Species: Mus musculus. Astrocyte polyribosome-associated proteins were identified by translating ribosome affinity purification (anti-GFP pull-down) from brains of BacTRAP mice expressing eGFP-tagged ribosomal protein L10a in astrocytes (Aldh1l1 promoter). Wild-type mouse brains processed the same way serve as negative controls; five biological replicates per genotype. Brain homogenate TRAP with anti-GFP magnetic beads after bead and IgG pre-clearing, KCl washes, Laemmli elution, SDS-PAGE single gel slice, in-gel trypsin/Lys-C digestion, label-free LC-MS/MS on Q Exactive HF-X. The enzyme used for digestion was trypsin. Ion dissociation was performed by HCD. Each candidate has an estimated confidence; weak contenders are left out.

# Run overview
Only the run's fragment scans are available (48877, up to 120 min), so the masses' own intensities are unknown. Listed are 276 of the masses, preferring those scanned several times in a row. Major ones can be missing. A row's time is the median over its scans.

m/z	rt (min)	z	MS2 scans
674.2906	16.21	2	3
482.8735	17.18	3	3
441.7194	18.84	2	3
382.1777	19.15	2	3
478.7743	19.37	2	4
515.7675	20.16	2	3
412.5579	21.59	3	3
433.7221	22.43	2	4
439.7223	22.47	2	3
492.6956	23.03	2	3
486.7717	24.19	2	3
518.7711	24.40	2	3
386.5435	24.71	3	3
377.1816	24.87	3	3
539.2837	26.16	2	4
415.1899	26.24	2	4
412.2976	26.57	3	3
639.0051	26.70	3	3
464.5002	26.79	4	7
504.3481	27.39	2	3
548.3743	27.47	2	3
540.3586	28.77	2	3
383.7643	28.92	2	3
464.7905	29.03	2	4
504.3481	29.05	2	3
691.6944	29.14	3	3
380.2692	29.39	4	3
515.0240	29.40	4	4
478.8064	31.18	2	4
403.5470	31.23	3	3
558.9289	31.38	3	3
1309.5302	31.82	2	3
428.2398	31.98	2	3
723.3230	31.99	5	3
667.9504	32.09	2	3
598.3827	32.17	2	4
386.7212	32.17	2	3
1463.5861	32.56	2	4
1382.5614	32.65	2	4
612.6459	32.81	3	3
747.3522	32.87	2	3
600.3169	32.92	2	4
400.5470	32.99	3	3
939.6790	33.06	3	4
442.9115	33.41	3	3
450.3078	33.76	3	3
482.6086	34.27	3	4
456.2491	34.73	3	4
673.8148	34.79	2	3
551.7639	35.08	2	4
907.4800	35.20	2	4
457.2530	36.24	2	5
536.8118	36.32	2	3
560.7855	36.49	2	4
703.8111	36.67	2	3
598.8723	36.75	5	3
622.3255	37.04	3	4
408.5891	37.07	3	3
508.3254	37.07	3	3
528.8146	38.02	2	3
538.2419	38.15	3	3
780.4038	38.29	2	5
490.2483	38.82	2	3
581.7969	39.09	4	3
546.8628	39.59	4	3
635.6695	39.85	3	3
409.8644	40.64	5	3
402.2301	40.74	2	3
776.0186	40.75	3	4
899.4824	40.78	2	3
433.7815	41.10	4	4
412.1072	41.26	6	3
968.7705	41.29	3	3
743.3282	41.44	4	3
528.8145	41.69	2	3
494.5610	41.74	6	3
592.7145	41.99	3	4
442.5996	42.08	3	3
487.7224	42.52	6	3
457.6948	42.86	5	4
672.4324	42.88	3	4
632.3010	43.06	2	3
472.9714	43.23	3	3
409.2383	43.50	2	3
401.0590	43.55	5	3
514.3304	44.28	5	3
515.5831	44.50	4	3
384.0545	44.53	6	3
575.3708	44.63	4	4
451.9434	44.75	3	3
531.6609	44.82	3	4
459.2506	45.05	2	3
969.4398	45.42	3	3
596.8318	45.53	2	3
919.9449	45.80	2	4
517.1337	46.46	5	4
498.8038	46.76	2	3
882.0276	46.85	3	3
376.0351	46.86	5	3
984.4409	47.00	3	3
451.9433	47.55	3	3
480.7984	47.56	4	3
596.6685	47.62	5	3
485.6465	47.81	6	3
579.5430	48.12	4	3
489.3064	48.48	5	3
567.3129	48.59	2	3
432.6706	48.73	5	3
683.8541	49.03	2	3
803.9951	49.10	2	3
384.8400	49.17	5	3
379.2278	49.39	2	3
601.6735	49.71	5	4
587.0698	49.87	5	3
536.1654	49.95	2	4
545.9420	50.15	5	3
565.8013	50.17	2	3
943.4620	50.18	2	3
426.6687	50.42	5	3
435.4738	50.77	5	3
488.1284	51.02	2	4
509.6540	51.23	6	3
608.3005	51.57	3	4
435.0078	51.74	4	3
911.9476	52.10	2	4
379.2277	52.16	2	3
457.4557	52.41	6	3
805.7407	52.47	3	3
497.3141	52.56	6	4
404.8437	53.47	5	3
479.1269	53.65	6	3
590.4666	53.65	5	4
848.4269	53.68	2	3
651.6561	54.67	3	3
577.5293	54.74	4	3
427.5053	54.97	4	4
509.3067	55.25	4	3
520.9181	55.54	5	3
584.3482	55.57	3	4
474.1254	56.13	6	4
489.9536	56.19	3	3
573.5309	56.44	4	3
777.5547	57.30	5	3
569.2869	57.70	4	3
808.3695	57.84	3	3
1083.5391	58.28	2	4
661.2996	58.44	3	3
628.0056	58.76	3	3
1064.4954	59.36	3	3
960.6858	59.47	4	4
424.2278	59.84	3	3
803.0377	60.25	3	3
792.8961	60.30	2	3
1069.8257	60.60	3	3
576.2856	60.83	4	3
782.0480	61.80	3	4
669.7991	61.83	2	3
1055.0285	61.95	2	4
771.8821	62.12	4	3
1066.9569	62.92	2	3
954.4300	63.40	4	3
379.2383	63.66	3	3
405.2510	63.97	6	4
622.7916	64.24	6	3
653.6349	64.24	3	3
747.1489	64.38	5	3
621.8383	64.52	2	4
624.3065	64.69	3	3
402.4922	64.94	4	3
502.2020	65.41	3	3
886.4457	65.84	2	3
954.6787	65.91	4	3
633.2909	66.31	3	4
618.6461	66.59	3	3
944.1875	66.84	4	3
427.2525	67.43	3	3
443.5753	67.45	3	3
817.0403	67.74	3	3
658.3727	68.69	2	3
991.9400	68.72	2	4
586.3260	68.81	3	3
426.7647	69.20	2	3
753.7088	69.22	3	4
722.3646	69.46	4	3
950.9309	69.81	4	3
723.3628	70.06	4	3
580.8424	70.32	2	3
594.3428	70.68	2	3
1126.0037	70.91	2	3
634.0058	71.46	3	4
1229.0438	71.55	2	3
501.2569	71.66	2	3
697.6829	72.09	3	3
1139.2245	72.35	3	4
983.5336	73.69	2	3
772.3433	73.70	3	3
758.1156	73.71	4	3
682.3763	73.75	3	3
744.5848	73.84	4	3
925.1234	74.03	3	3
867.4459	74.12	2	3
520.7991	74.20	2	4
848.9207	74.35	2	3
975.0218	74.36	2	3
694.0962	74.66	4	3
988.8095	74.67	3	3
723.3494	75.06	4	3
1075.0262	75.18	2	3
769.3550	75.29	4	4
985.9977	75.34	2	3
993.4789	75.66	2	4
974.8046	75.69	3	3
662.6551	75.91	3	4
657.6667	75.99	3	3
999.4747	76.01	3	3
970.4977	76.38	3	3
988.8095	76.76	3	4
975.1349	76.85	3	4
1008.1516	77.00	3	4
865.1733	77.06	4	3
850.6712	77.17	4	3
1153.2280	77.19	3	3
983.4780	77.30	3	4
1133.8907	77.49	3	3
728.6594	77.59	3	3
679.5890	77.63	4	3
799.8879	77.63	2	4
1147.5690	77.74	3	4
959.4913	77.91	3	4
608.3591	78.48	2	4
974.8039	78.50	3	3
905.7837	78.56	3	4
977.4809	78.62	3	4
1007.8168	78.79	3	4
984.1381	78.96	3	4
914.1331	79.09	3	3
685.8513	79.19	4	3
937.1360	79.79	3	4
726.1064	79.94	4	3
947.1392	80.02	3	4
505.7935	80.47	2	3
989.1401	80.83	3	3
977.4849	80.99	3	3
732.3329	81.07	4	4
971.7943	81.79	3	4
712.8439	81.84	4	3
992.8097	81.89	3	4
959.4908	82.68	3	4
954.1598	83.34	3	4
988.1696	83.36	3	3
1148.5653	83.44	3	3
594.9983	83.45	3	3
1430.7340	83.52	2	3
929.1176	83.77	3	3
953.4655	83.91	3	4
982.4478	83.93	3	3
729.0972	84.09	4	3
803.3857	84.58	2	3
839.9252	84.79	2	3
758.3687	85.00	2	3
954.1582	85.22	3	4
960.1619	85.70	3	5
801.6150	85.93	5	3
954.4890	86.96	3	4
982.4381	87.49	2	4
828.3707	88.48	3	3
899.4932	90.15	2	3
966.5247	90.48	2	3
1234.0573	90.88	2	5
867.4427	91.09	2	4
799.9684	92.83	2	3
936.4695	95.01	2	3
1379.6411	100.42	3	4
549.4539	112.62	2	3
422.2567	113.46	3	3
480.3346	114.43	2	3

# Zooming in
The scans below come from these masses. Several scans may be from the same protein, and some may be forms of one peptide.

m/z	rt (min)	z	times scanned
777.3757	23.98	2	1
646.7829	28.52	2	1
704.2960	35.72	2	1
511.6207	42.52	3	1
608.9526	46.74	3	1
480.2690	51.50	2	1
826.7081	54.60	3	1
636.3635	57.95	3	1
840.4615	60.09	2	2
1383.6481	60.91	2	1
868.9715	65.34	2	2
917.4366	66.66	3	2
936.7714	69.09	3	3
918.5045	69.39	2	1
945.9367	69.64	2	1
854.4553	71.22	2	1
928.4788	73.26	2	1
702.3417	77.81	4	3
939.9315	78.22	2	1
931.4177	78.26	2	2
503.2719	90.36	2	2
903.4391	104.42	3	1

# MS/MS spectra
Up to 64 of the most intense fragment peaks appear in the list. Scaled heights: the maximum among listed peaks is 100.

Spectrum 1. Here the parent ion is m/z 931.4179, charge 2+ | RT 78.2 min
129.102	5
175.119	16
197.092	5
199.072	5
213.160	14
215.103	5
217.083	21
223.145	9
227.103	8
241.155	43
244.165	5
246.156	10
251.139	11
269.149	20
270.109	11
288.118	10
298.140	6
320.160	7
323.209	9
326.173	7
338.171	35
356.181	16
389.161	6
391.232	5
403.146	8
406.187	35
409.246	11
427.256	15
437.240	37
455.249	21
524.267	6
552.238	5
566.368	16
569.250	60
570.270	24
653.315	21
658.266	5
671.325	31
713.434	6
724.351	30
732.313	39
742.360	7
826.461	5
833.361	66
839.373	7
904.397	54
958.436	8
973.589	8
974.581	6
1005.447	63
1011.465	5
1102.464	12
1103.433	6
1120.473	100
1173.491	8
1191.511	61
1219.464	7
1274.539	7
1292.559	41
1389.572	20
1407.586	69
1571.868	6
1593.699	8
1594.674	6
Candidate: LTSLQ(-17.03)TDDTATYYC(+57.02)AR
How sure: 65%
Other candidates: none of these (35%)
Fragment ions: y9 1120.473 | y6 833.361 | y8 1005.447 | y4 569.250 | y7 904.397 | y5 732.313 | y3 406.187 | b7-H2O 724.351 | int(TD) 217.083 | y1 175.119 | y9-H2O 1102.464 | int(DTA-H2O) 270.109 | int(DTA) 288.118 | y2 246.156 | b9 958.436 | int(DDTA) 403.146 | int(LQ(-17.03)T) 326.173 | b7 742.360 | b8-H2O 839.373 | y3-NH3 389.161 | int(TD-H2O) 199.072 | b10-H2O 1011.465

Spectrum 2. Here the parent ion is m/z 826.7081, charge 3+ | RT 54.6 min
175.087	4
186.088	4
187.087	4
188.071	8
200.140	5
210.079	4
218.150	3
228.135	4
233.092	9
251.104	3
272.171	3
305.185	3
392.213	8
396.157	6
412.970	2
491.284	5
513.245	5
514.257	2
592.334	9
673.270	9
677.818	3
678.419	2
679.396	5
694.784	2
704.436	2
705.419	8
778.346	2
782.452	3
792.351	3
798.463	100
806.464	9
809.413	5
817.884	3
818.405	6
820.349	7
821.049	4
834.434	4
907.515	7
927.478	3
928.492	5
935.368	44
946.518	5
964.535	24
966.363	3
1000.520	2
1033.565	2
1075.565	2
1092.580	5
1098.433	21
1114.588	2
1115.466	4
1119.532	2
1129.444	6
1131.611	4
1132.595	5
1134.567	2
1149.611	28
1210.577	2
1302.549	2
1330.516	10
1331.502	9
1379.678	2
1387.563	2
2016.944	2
Candidate: NYGGYYFDYWGQGTTLTVSSAK
How sure: 90%
Fragment ions: y12 1149.611 | y10 964.535 | y8 806.464 | y6 592.334 | y7 705.419 | y4 392.213 | y9 907.515 | y10-H2O 946.518 | y11 1092.580 | y12-NH3 1132.595 | y2-H2O 200.140 | y5 491.284 | y12-H2O 1131.611 | precursor-NH3^3+ 821.049 | y3 305.185 | y2 218.150 | y11-NH3 1075.565

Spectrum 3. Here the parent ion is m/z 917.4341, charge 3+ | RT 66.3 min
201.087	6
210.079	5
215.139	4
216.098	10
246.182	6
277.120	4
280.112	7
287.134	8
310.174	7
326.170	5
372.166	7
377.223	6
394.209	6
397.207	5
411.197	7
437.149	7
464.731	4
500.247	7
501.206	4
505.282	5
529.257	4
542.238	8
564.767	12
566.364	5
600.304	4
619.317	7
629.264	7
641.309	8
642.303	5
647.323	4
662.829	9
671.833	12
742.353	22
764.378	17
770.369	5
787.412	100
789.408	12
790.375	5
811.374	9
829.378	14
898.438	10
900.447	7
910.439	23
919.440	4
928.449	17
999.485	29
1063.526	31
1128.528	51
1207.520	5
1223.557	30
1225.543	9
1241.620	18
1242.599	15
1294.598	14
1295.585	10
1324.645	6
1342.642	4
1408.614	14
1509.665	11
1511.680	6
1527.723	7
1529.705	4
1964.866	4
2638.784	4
Candidate: AYHEQLSVAEITNAC(+57.02)FEPANQMVK
How sure: 99%
Fragment ions: y7 787.412 | b10 1128.528 | y9 1063.526 | y10 1223.557 | b9 999.485 | b8-H2O 910.439 | b6 742.353 | b11 1241.620 | b8 928.449 | b14^2+ 764.378 | y11 1294.598 | y12 1408.614 | b7 829.378 | b10^2+ 564.767 | b12^2+ 671.833 | y13 1509.665 | int(TN) 216.098 | y8-H2O 898.438 | b7-H2O 811.374 | b12-H2O^2+ 662.829 | int(TNA) 287.134 | int(PANQM) 542.238 | int(PANQMV) 641.309 | b14 1527.723 | b3 372.166 | b9^2+ 500.247 | y5 619.317 | int(C(+57.02)FE) 437.149 | int(PANQ) 411.197 | b5 629.264 | int(AE) 201.087 | y7^2+ 394.209 | y2 246.182 | b12-H2O 1324.645 | y3 377.223 | y4 505.282 | b4 501.206 | int(IT) 215.139 | b12 1342.642 | b8^2+ 464.731

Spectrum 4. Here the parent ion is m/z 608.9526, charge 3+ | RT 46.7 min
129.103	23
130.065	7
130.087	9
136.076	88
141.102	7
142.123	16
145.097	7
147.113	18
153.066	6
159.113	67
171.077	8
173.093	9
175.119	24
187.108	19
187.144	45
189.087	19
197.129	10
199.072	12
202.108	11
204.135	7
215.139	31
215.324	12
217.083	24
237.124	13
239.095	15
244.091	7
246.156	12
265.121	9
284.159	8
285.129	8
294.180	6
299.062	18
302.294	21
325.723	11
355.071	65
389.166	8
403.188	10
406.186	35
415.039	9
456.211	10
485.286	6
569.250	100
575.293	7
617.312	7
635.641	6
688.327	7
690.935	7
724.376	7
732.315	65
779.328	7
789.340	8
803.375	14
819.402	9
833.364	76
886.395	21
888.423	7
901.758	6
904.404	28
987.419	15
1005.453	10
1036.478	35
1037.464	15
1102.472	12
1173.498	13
Candidate: ITTVDTADTATYYC(+57.02)AR selected as M+3
How sure: 99%
Fragment ions: y4 569.250 | Y immonium 136.076 | y6 833.364 | y5 732.315 | a2 187.144 | y3 406.186 | b2 215.139 | y7 904.404 | y1 175.119 | int(DT) 217.083 | y7-H2O 886.395 | int(DT-CO) 189.087 | int(TY-CO) 237.124 | y10-H2O 1173.498 | int(DT-H2O) 199.072 | y9-H2O 1102.472 | y2 246.156 | b2-H2O 197.129 | y8 1005.453 | int(TA) 173.093 | int(TY) 265.121 | y4^2+ 285.129 | y3-NH3 389.166 | int(TA-CO) 145.097

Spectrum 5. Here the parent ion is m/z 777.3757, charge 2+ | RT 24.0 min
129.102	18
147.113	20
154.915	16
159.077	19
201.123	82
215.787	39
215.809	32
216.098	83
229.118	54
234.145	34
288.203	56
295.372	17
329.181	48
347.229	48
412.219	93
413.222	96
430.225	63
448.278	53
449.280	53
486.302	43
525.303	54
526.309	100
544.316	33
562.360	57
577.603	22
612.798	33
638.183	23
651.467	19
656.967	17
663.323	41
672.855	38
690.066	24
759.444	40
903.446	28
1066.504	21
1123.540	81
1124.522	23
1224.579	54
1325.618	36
Candidate: DITTGYDSSQPNKK
How sure: 99%
Fragment ions: a2 201.123 | y10 1123.540 | b2 229.118 | y11 1224.579 | y4 486.302 | y12^2+ 663.323 | y12 1325.618 | y11^2+ 612.798 | y8 903.446 | y9 1066.504 | y1 147.113 | y1-H2O 129.102

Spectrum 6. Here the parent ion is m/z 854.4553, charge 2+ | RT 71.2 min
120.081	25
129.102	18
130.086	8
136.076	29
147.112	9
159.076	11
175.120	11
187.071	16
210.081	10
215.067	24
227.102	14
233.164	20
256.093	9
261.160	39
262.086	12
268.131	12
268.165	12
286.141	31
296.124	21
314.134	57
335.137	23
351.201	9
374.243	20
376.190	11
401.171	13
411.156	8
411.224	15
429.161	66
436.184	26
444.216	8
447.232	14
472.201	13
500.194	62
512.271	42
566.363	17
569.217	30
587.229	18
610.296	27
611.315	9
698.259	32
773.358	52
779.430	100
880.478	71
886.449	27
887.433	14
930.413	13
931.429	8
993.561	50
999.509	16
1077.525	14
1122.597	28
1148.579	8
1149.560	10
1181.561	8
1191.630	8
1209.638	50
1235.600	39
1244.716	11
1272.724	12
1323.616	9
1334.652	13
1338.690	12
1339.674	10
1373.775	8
Candidate: FLLVSAGDRVTITC(+57.02)K(+27.99)
How sure: 70%
Other candidates: FLLVSAGDRVTIT(+27.99)C(+57.02)K (20%)
Localization is not certain.
Fragment ions for the first candidate: b2 261.160 | y11 1235.600 | y3 436.184 | F immonium 120.081 | y2 335.137 | a2 233.164 | b3 374.243 | y9 1077.525 | b12 1272.724 | b13 1373.775 | y10 1148.579

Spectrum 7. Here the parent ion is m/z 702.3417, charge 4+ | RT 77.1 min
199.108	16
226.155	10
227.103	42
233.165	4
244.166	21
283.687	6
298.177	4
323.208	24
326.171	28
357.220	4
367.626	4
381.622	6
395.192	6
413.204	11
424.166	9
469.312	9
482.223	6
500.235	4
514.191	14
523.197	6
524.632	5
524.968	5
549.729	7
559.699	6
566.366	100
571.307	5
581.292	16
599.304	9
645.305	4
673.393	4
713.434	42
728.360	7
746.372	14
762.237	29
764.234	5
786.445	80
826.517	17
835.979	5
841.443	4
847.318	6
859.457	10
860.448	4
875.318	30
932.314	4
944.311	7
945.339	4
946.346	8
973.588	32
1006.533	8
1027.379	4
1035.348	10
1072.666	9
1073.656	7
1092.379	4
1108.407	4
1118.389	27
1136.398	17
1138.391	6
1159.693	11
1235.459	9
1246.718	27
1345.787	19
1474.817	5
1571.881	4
Candidate: GPPC(+57.02)PPC(+57.02)PAPEFEGGPSVFLFPPKPK
How sure: 90%
Fragment ions: y5 566.366 | y6 713.434 | y8 973.588 | int(PPK) 323.208 | y2 244.166 | y7 826.517 | y10 1159.693 | y2-H2O 226.155 | y4 469.312 | y9 1072.666 | y5^2+ 283.687 | int(PAPE) 395.192 | y6^2+ 357.220

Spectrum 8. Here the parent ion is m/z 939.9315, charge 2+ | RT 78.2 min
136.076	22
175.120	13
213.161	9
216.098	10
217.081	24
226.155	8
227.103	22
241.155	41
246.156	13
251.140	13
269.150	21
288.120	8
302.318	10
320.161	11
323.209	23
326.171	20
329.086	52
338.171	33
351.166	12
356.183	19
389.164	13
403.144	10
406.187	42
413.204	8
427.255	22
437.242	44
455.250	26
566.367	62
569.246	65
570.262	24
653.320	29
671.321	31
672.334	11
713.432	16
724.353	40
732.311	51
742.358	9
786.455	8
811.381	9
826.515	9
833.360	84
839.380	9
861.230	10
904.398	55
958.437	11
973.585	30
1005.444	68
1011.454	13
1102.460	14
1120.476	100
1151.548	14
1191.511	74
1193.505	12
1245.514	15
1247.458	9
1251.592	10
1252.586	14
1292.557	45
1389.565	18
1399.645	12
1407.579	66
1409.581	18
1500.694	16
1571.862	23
Candidate: LTSLQTDDTATYYC(+57.02)AR
How sure: 99%
Fragment ions: y9 1120.476 | y6 833.360 | y8 1005.444 | y4 569.246 | y7 904.398 | y5 732.311 | y3 406.187 | Y immonium 136.076 | y9-H2O 1102.460 | y3-NH3 389.164 | y2 246.156 | y1 175.120 | b9-NH3 958.437 | int(DDTA) 403.144 | b7-NH3 742.358 | int(DTA) 288.120

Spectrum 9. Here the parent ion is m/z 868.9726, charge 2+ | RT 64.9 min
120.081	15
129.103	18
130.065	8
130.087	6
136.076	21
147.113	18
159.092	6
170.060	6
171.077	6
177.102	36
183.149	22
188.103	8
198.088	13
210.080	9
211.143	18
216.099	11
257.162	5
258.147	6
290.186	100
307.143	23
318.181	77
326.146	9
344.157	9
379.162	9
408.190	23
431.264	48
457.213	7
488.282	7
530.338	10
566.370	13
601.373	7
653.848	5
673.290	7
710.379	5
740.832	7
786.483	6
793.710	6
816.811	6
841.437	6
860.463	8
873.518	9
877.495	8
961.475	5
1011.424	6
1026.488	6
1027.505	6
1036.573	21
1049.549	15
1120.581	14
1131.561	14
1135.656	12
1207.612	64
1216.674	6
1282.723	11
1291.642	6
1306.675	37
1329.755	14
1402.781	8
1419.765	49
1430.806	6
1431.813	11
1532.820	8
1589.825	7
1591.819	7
Candidate: (+57.02)-FLLVSAGDRVTITC(+57.02)K
How sure: 65%
Other candidates: none of these (35%)
Fragment ions: a2 290.186 | b2 318.181 | y11 1207.612 | y13 1419.765 | b3 431.264 | y12 1306.675 | a1 177.102 | y2 307.143 | y3 408.190 | y1-H2O 129.103 | y1 147.113 | y9 1049.549 | F immonium 120.081 | y10 1120.581 | b12 1329.755 | int(SAG-H2O) 198.088 | int(SAG) 216.099 | b13 M+1 1431.813 | b4 530.338 | y7 877.495 | b8 860.463 | b13 1430.806 | y1-NH3 130.087 | b11 1216.674 | int(VSA) 258.147 | y12^2+ 653.848 | y13^2+ 710.379

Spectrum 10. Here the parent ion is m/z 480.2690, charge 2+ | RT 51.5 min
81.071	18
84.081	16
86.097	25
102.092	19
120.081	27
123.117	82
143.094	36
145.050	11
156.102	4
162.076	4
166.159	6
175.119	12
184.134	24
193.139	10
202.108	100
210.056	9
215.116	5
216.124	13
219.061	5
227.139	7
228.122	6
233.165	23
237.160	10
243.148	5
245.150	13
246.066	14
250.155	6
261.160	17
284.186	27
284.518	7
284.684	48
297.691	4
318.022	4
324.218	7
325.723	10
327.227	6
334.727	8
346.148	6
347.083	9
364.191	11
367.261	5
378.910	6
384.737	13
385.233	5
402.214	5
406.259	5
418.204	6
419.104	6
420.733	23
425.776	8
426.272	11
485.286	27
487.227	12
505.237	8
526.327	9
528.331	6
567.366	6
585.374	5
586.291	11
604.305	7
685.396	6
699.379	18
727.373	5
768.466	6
Candidate: unknown

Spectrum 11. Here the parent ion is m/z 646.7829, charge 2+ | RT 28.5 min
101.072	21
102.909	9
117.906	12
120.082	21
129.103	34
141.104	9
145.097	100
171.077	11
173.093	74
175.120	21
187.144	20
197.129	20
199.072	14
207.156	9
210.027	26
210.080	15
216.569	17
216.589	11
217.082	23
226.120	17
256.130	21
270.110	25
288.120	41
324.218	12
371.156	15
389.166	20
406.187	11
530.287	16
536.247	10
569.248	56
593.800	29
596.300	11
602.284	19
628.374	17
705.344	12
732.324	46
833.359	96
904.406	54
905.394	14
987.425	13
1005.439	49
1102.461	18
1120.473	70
Candidate: TADTATYYC(+57.02)AR
How sure: 99%
Fragment ions: a2 145.097 | y6 833.359 | b2 173.093 | y9 1120.473 | y4 569.248 | y7 904.406 | y8 1005.439 | y5 732.324 | b3 288.120 | b3-H2O 270.110 | int(DT) 217.082 | y1 175.120 | b4 389.166 | y9-H2O 1102.461 | b4-H2O 371.156 | int(DT-H2O) 199.072 | y8-H2O 987.425 | y3 406.187

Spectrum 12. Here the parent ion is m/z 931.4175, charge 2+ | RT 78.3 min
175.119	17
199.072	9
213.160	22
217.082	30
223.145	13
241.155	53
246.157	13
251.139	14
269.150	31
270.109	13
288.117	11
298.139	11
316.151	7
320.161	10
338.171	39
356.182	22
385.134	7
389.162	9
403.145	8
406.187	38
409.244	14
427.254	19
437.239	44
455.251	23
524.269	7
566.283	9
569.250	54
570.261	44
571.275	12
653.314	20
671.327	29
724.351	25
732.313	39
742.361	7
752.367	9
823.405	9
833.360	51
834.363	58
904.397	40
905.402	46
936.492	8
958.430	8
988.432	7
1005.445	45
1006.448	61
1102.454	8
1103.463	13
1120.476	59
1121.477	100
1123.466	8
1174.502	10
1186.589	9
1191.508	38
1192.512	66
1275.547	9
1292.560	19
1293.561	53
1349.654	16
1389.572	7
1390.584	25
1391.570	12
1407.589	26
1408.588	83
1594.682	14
Against scan 8, this peptide measures about 17.03 Da lighter. The peaks in common include scan 8's y2, y3, y4, y5, y6, y7, y8 and y9.
Candidate: LTSLQ(-17.03)TDDTATYYC(+57.02)AR
How sure: 65%
Other candidates: none of these (35%)
Fragment ions: y9 1120.476 | y4 569.250 | y6 833.360 | y8 1005.445 | y7 904.397 | y5 732.313 | y3 406.187 | b7-H2O 724.351 | y1 175.119 | y2 246.157 | int(DTA-H2O) 270.109 | int(DTA) 288.117 | y3-NH3 389.162 | int(DDTA) 403.145 | y9-H2O 1102.454 | b9 958.430 | b7 742.361

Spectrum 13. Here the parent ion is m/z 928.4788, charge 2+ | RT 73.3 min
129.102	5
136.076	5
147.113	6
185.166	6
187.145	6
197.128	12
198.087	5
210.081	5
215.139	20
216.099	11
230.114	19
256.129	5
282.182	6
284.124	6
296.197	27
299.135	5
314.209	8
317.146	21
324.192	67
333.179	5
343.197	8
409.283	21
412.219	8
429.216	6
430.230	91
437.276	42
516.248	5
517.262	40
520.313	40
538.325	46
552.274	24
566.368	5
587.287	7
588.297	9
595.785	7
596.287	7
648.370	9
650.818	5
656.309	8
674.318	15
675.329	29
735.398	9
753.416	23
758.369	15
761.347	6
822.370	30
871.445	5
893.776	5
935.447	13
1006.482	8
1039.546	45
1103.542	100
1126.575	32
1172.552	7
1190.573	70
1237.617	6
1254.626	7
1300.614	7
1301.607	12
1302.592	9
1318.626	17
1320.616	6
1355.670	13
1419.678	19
Candidate: (-17.03)-QIVLTQSPAIM(+15.99)SASPGEK
How sure: 70%
Other candidates: (-17.03)-QIVLTQSPALM(+15.99)SASPGEK (25%)
The sequence fits with Ile and with Leu.
Fragment ions for the first candidate: y11 1103.542 | y4 430.230 | y12 1190.573 | b3 324.192 | b5 538.325 | y11-CH4SO 1039.546 | b4 437.276 | b5-H2O 520.313 | y5 517.262 | y12-CH4SO 1126.575 | y8 822.370 | y7 675.329 | a3 296.197 | y11^2+ 552.274 | b7 753.416 | int(TQS) 317.146 | a4 409.283 | int(LT) 215.139 | int(TQ) 230.114 | y14 1419.678 | y13 1318.626 | y15-NH3^2+ 758.369 | y9 935.447 | y13-NH3 1301.607 | a2 197.128 | int(QS) 216.099 | b7-H2O 735.398 | y6 588.297 | b6-H2O 648.370 | int(VLT) 314.209 | y4-H2O 412.219 | y10 1006.482 | int(LTQ) 343.197 | y13-CH4SO 1254.626 | y12^2+ M+1 596.287 | y12-H2O 1172.552 | int(PAIM(+15.99)SA) 587.287 | y13-H2O 1300.614 | y12^2+ 595.785 | int(PAIM(+15.99)) 429.216 | int(LT-CO) 187.145 | y1 147.113 | int(PGE) 284.124 | int(PAI) 282.182 | y13-H2O^2+ 650.818 | y3 333.179 | int(QS-H2O) 198.087 | int(PAIM(+15.99)S) 516.248 | int(TQS-H2O) 299.135 | int(SPA) 256.129 | y1-H2O 129.102

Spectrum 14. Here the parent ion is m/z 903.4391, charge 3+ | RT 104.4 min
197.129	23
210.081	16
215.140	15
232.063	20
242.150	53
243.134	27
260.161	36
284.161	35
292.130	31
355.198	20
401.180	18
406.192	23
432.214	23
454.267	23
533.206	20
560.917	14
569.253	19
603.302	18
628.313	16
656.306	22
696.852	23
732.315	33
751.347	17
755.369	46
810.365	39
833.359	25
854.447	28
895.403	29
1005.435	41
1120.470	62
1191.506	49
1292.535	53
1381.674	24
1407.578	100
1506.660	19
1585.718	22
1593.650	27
Relative to scan 11, this peptide measures about 1415.74 Da heavier. Recurring here: scan 11's y3, y4, y5, y6, y8 and y9.
Candidate: SNNQVFLKIASVDTADTATYYC(+57.02)AR
How sure: 90%
Fragment ions: y12 1407.578 | y9 1120.470 | y11 1292.535 | y10 1191.506 | y8 1005.435 | y5 732.315 | y6 833.359 | y3 406.192 | y13 1506.660 | y4 569.253

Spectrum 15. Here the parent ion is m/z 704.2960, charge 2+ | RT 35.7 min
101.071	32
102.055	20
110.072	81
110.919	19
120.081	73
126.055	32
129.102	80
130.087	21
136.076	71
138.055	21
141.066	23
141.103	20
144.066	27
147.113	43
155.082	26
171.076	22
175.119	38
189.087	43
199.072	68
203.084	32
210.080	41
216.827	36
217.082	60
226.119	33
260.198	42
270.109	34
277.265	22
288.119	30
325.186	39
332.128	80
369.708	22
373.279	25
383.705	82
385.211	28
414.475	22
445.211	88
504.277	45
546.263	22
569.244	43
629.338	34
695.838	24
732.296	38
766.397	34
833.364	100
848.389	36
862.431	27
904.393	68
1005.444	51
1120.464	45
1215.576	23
Compared with scan 11, the neutral mass is about 115.03 Da heavier. Recurring here: that scan's y1, y4, y6, y7, y8 and y9. Shifted by that mass: that scan's b2 to 288.119 (b3 here).
Candidate: DTADTATYYC(+57.02)AR
How sure: 99%
Fragment ions: y6 833.364 | Y immonium 136.076 | b2-H2O 199.072 | y7 904.393 | b2 217.082 | y8 1005.444 | y9 1120.464 | a2 189.087 | y4 569.244 | y1 175.119 | b3-H2O 270.109 | b3 288.119

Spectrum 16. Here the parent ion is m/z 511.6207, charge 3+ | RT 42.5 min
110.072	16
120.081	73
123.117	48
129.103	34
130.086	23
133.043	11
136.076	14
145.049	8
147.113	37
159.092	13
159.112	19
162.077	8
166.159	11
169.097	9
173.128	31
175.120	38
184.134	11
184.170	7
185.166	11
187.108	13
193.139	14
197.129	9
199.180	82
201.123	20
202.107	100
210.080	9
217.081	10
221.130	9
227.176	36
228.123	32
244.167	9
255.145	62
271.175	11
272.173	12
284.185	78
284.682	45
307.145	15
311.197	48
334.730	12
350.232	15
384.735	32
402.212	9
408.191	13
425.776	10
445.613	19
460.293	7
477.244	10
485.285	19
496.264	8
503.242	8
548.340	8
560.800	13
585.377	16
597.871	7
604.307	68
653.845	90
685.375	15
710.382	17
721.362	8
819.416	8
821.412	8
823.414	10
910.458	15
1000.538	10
Candidate: LLVSAGDRVTITC(+57.02)K
How sure: 99%
Fragment ions: y12^2+ 653.845 | a2 199.180 | y11^2+ 604.307 | y1 147.113 | b2 227.176 | y1-H2O 129.103 | y1-NH3 130.086 | y13^2+ 710.382 | y2 307.145 | y3 408.191 | y10^2+ 560.800 | C(cam) immonium 133.043

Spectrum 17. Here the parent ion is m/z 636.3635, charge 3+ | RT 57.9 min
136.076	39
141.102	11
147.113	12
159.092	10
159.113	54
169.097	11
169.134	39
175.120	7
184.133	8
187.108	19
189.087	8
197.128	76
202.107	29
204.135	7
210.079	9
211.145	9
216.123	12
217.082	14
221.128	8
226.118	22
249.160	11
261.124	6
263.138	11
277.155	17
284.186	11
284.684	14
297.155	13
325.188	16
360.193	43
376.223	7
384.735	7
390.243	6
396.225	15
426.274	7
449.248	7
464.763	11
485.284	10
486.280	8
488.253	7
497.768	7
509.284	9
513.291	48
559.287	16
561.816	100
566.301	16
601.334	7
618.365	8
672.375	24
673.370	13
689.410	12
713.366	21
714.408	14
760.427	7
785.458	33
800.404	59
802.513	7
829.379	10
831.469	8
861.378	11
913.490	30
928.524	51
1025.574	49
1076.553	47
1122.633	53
Candidate: APQVYILPPPAEQLSRK
How sure: 99%
Fragment ions: y10^2+ 561.816 | y10 1122.633 | y8 928.524 | y9 1025.574 | y9^2+ 513.291 | Y immonium 136.076 | b7 785.458 | b6 672.375 | int(PQV) 325.188 | b5 559.287 | b4 396.225 | b3 297.155 | y1 147.113 | a2 141.102 | b2 169.097 | y8^2+ 464.763 | int(QLSR) 485.284 | y7 831.469 | y11^2+ 618.365 | int(VYI) 376.223 | int(PQVY) 488.253 | int(PQVYI) 601.334 | y6 760.427 | y3 390.243

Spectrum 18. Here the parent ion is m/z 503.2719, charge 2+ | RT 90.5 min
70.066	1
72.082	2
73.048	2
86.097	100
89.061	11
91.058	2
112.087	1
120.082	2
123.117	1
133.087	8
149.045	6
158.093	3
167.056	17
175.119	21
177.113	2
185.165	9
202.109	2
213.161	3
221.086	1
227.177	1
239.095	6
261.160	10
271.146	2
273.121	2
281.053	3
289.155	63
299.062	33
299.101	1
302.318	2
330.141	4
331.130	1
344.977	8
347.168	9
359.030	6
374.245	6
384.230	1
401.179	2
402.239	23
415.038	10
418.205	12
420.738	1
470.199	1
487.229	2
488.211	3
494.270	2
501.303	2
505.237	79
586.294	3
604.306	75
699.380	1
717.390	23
Candidate: (+27.99)-FLLVSAGDR
How sure: 85%
Other candidates: none of these (15%)
Fragment ions: L/I immonium 86.097 | y5 505.237 | y6 604.306 | b2 289.155 | y7 717.390 | b3 402.239 | y1 175.119 | y4 418.205 | a2 261.160 | int(LV-CO) 185.165 | y3 347.168 | a3 374.245 | y3-NH3 330.141 | y5-NH3 488.211 | y1-NH3 158.093 | y6-H2O 586.294 | int(LV) 213.161 | y4-NH3 401.179 | y5-H2O 487.229 | V immonium 72.082 | b2-H2O 271.146 | y2-NH3 273.121 | precursor-H2O^2+ 494.270 | F immonium 120.082 | b4 501.303 | R-NH3 immonium 112.087 | int(LL) 227.177 | y7-H2O 699.380 | b3-H2O 384.230

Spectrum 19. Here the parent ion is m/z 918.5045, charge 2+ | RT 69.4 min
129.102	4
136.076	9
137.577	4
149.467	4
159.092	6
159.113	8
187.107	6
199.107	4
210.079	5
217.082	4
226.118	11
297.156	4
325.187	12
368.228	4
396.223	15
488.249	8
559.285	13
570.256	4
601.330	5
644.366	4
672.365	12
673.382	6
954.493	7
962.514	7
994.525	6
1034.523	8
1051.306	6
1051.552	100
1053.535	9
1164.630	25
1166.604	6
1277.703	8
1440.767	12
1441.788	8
Candidate: APQVYILPPPAE(+57.02)QLSR
How sure: 35%
Other candidates: none of these (65%)
Fragment ions: y9 1051.552 | y10 1164.630 | b4 396.223 | b5 559.285 | int(PQV) 325.187 | y12 1440.767 | b6 672.365 | int(PQ) 226.118 | Y immonium 136.076 | int(PQVY) 488.249 | y9-NH3 1034.523 | y11 1277.703 | y8 954.493 | b9-NH3 962.514 | int(PQVYI) 601.330 | a4 368.228 | b3 297.156

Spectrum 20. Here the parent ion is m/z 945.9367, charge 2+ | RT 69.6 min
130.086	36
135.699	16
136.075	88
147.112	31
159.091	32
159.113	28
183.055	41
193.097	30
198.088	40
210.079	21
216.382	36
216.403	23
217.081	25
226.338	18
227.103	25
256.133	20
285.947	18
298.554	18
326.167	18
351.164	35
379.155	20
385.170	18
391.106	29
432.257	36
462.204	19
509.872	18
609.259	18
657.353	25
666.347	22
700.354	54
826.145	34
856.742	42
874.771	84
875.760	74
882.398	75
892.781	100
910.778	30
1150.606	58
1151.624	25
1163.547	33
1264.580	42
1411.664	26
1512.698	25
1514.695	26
Candidate: ASGYTFTNYWMHWVK
How sure: 99%
Fragment ions: Y immonium 136.075 | y5 700.354 | y9 1264.580 | b3-H2O 198.088 | y3 432.257 | y1-NH3 130.086 | a4 351.164 | y8 1163.547 | W immonium 159.091 | y1 147.112 | y10 1411.664 | y11 1512.698 | b4 379.155 | b5-H2O 462.204 | b6-H2O 609.259

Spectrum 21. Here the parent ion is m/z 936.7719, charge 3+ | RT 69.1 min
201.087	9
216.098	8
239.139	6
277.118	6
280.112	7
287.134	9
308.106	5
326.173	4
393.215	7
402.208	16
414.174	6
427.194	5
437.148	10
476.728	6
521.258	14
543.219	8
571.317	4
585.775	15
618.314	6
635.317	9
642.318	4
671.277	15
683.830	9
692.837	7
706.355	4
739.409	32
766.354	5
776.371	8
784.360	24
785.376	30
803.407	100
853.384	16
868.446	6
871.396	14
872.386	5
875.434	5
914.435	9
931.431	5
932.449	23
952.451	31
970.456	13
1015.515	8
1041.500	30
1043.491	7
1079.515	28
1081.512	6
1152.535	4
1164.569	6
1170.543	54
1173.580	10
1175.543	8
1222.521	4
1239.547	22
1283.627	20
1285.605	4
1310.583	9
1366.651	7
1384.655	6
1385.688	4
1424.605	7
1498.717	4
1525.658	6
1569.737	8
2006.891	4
Candidate: (+42.01)-AYHEQLSVAEITNAC(+57.02)FEPANQM(+15.99)VK
How sure: 80%
Other candidates: none of these (20%)
Fragment ions: y7 803.407 | b10 1170.543 | y7-CH4SO 739.409 | b8-H2O 952.451 | b14^2+ 785.376 | b9 1041.500 | y9 1079.515 | b6 784.360 | y8 932.449 | y10 1239.547 | b11 1283.627 | y7^2+ 402.208 | b7-H2O 853.384 | b10^2+ 585.775 | b5 671.277 | b9^2+ 521.258 | b7 871.396 | b8 970.456 | int(C(+57.02)FE) 437.148 | int(TNA) 287.134 | b12-H2O^2+ 683.830 | y5 635.317 | int(AE) 201.087 | y8-H2O 914.435 | y11 1310.583 | y9-CH4SO 1015.515 | b14-H2O^2+ 776.371 | int(TN) 216.098 | b4 543.219 | y10-CH4SO 1175.543 | b14 1569.737 | y3 393.215 | b12-H2O 1366.651 | b12^2+ 692.837 | y12 1424.605 | int(C(+57.02)F-CO) 280.112 | b3 414.174 | b8-H2O^2+ 476.728 | b2 277.118 | b12 1384.655 | y8-CH4SO 868.446 | y13 1525.658 | int(C(+57.02)F) 308.106 | b6-H2O 766.354 | b7-H2O^2+ 427.194 | y5-CH4SO 571.317 | y6 706.355 | b11^2+ 642.318 | b10-H2O 1152.535 | y10-NH3 1222.521 | b13 1498.717

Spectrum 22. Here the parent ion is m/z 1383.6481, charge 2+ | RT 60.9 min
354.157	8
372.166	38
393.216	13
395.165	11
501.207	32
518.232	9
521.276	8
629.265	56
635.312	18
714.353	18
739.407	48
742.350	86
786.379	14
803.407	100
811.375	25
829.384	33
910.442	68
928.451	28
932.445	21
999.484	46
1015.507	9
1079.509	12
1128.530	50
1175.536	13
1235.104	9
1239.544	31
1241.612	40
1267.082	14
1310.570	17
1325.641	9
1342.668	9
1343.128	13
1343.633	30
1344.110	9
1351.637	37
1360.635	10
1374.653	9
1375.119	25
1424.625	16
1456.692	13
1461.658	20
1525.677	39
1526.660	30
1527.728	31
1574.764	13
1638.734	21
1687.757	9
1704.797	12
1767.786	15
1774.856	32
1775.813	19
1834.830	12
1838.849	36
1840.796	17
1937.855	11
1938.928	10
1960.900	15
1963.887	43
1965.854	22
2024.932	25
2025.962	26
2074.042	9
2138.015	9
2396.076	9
Against scan 3, the neutral mass is about 16.00 Da heavier. Recurring here: that scan's b6, b7, b8, b9, b10, b11, b12 and b14. Moved by the same mass: scan 3's y3 to 393.216, y4 to 521.276, y5 to 635.312, y7 to 803.407, y9 to 1079.509.
Candidate: AYHEQLSVAEITNAC(+57.02)FEPANQM(+15.99)VK
How sure: 99%
Fragment ions: y7 803.407 | b6 742.350 | b8-H2O 910.442 | b5 629.265 | b10 1128.530 | y7-CH4SO 739.407 | b9 999.484 | b17 1963.887 | b11 1241.612 | y13 1525.677 | b3 372.166 | precursor-CH4SO^2+ 1351.637 | y16 1838.849 | b7 829.384 | b4 501.207 | b14 1527.728 | y10 1239.544 | b8 928.451 | precursor-NH3^2+ 1375.119 | b7-H2O 811.375 | y18 2024.932 | y8 932.445 | y14 1638.734 | y5 635.312 | a6 714.353 | y11 1310.570 | y12 1424.625 | y15 1767.786 | y7-NH3 786.379 | y14-CH4SO 1574.764 | y3 393.216 | b13 1456.692 | b16 1834.830 | y9 1079.509 | int(HEQ) 395.165 | y19 2138.015 | b15 1687.757 | b12 1342.668 | b12-NH3 1325.641 | precursor-H2O^2+ 1374.653 | y4 521.276 | b3-H2O 354.157

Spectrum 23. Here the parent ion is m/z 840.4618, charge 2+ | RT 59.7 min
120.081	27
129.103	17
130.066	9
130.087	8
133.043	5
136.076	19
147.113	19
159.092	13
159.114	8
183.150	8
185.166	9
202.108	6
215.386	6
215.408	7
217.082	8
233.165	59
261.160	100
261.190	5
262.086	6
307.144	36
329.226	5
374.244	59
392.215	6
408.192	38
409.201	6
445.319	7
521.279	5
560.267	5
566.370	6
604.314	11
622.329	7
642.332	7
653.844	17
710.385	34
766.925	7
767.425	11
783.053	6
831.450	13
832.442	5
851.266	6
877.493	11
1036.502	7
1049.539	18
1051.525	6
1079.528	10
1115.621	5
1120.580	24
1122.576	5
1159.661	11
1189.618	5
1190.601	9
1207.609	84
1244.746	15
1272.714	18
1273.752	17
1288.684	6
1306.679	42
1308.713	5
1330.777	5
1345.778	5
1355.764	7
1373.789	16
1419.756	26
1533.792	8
Compared with scan 16, this peptide measures about 147.07 Da heavier. Shared peaks include scan 16's y1, y2, y3, y11^2+, y12^2+ and y13^2+. Shifted by that mass: that scan's b2 to 374.244 (b3 here).
Candidate: FLLVSAGDRVTITC(+57.02)K
How sure: 99%
Fragment ions: b2 261.160 | y11 1207.609 | a2 233.165 | b3 374.244 | y12 1306.679 | y3 408.192 | y2 307.144 | y13^2+ 710.385 | F immonium 120.081 | y13 1419.756 | y10 1120.580 | y1 147.113 | y9 1049.539 | y1-H2O 129.103 | y12^2+ 653.844 | b13 1373.789 | precursor-H2O^2+ 831.450 | y7 877.493 | y14^2+ M+1 767.425 | y11^2+ 604.314 | y1-NH3 130.087 | y14^2+ 766.925 | y5 622.329 | b13-H2O 1355.764 | int(TC(+57.02)) 262.086 | a13 1345.778 | y4 521.279 | C(cam) immonium 133.043

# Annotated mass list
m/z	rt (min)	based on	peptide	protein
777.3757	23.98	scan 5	DITTGYDSSQPNKK	Pgm2l1
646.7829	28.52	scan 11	TADTATYYC(+57.02)AR	Fab4201 heavy chain (A0A0M3KL48)
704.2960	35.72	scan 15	DTADTATYYC(+57.02)AR	Fab4201 heavy chain (A0A0M3KL48)
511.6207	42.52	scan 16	LLVSAGDRVTITC(+57.02)K	Igkv6-32
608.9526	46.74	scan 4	ITTVDTADTATYYC(+57.02)AR selected as M+3	a variant or close relative of Fab4201 heavy chain (A0A0M3KL48)
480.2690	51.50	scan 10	no label	-
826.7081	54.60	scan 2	NYGGYYFDYWGQGTTLTVSSAK	Fab4201 heavy chain (A0A0M3KL48)
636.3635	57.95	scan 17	APQVYILPPPAEQLSRK	Ighg
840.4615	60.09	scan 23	FLLVSAGDRVTITC(+57.02)K	Igkv6-32
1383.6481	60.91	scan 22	AYHEQLSVAEITNAC(+57.02)FEPANQM(+15.99)VK	Tuba1a (or a close relative)
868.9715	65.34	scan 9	(+57.02)-FLLVSAGDRVTITC(+57.02)K (uncertain)	Igkv6-32, if the peptide is right
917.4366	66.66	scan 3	AYHEQLSVAEITNAC(+57.02)FEPANQMVK	Tuba1a (or a close relative)
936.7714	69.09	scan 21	(+42.01)-AYHEQLSVAEITNAC(+57.02)FEPANQM(+15.99)VK (uncertain)	Tuba1a (or a close relative), if the peptide is right
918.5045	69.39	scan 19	APQVYILPPPAE(+57.02)QLSR (only a guess)	Ighg, if the peptide is right
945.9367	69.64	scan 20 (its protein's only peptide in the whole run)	ASGYTFTNYWMHWVK	IgM heavy chain VDJ region (X5J5C6) (rests on one peptide)
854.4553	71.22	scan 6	FLLVSAGDRVTITC(+57.02)K(+27.99) (site uncertain)	Igkv6-32
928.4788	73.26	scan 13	(-17.03)-QIVLTQSPAIM(+15.99)SASPGEK (I or L uncertain)	Igkv4-70
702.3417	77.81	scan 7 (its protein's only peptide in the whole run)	GPPC(+57.02)PPC(+57.02)PAPEFEGGPSVFLFPPKPK	Anti-dectin-1 15E2 heavy chain (A0A097PUH2) (rests on one peptide)
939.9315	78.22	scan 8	LTSLQTDDTATYYC(+57.02)AR	a variant or close relative of Fab4201 heavy chain (A0A0M3KL48)
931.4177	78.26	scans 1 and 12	LTSLQ(-17.03)TDDTATYYC(+57.02)AR (uncertain)	a variant or close relative of Fab4201 heavy chain (A0A0M3KL48), if the peptide is right
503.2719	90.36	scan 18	(+27.99)-FLLVSAGDR	Igkv6-32
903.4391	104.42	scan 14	SNNQVFLKIASVDTADTATYYC(+57.02)AR	Fab4201 heavy chain (A0A0M3KL48)

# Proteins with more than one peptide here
- Scans 2, 4, 8, 11, 14 and 15: 6 peptides of Fab4201 heavy chain (A0A0M3KL48) or of its close relatives. Scans 1 and 12 may belong here too.
- Scans 6, 16, 18 and 23: 3 peptides of Immunoglobulin kappa variable 6-32 (Igkv6-32, A0A140T8N9). These scans cover residues 30-44 of its 115 residues. Scan 9 may belong here too.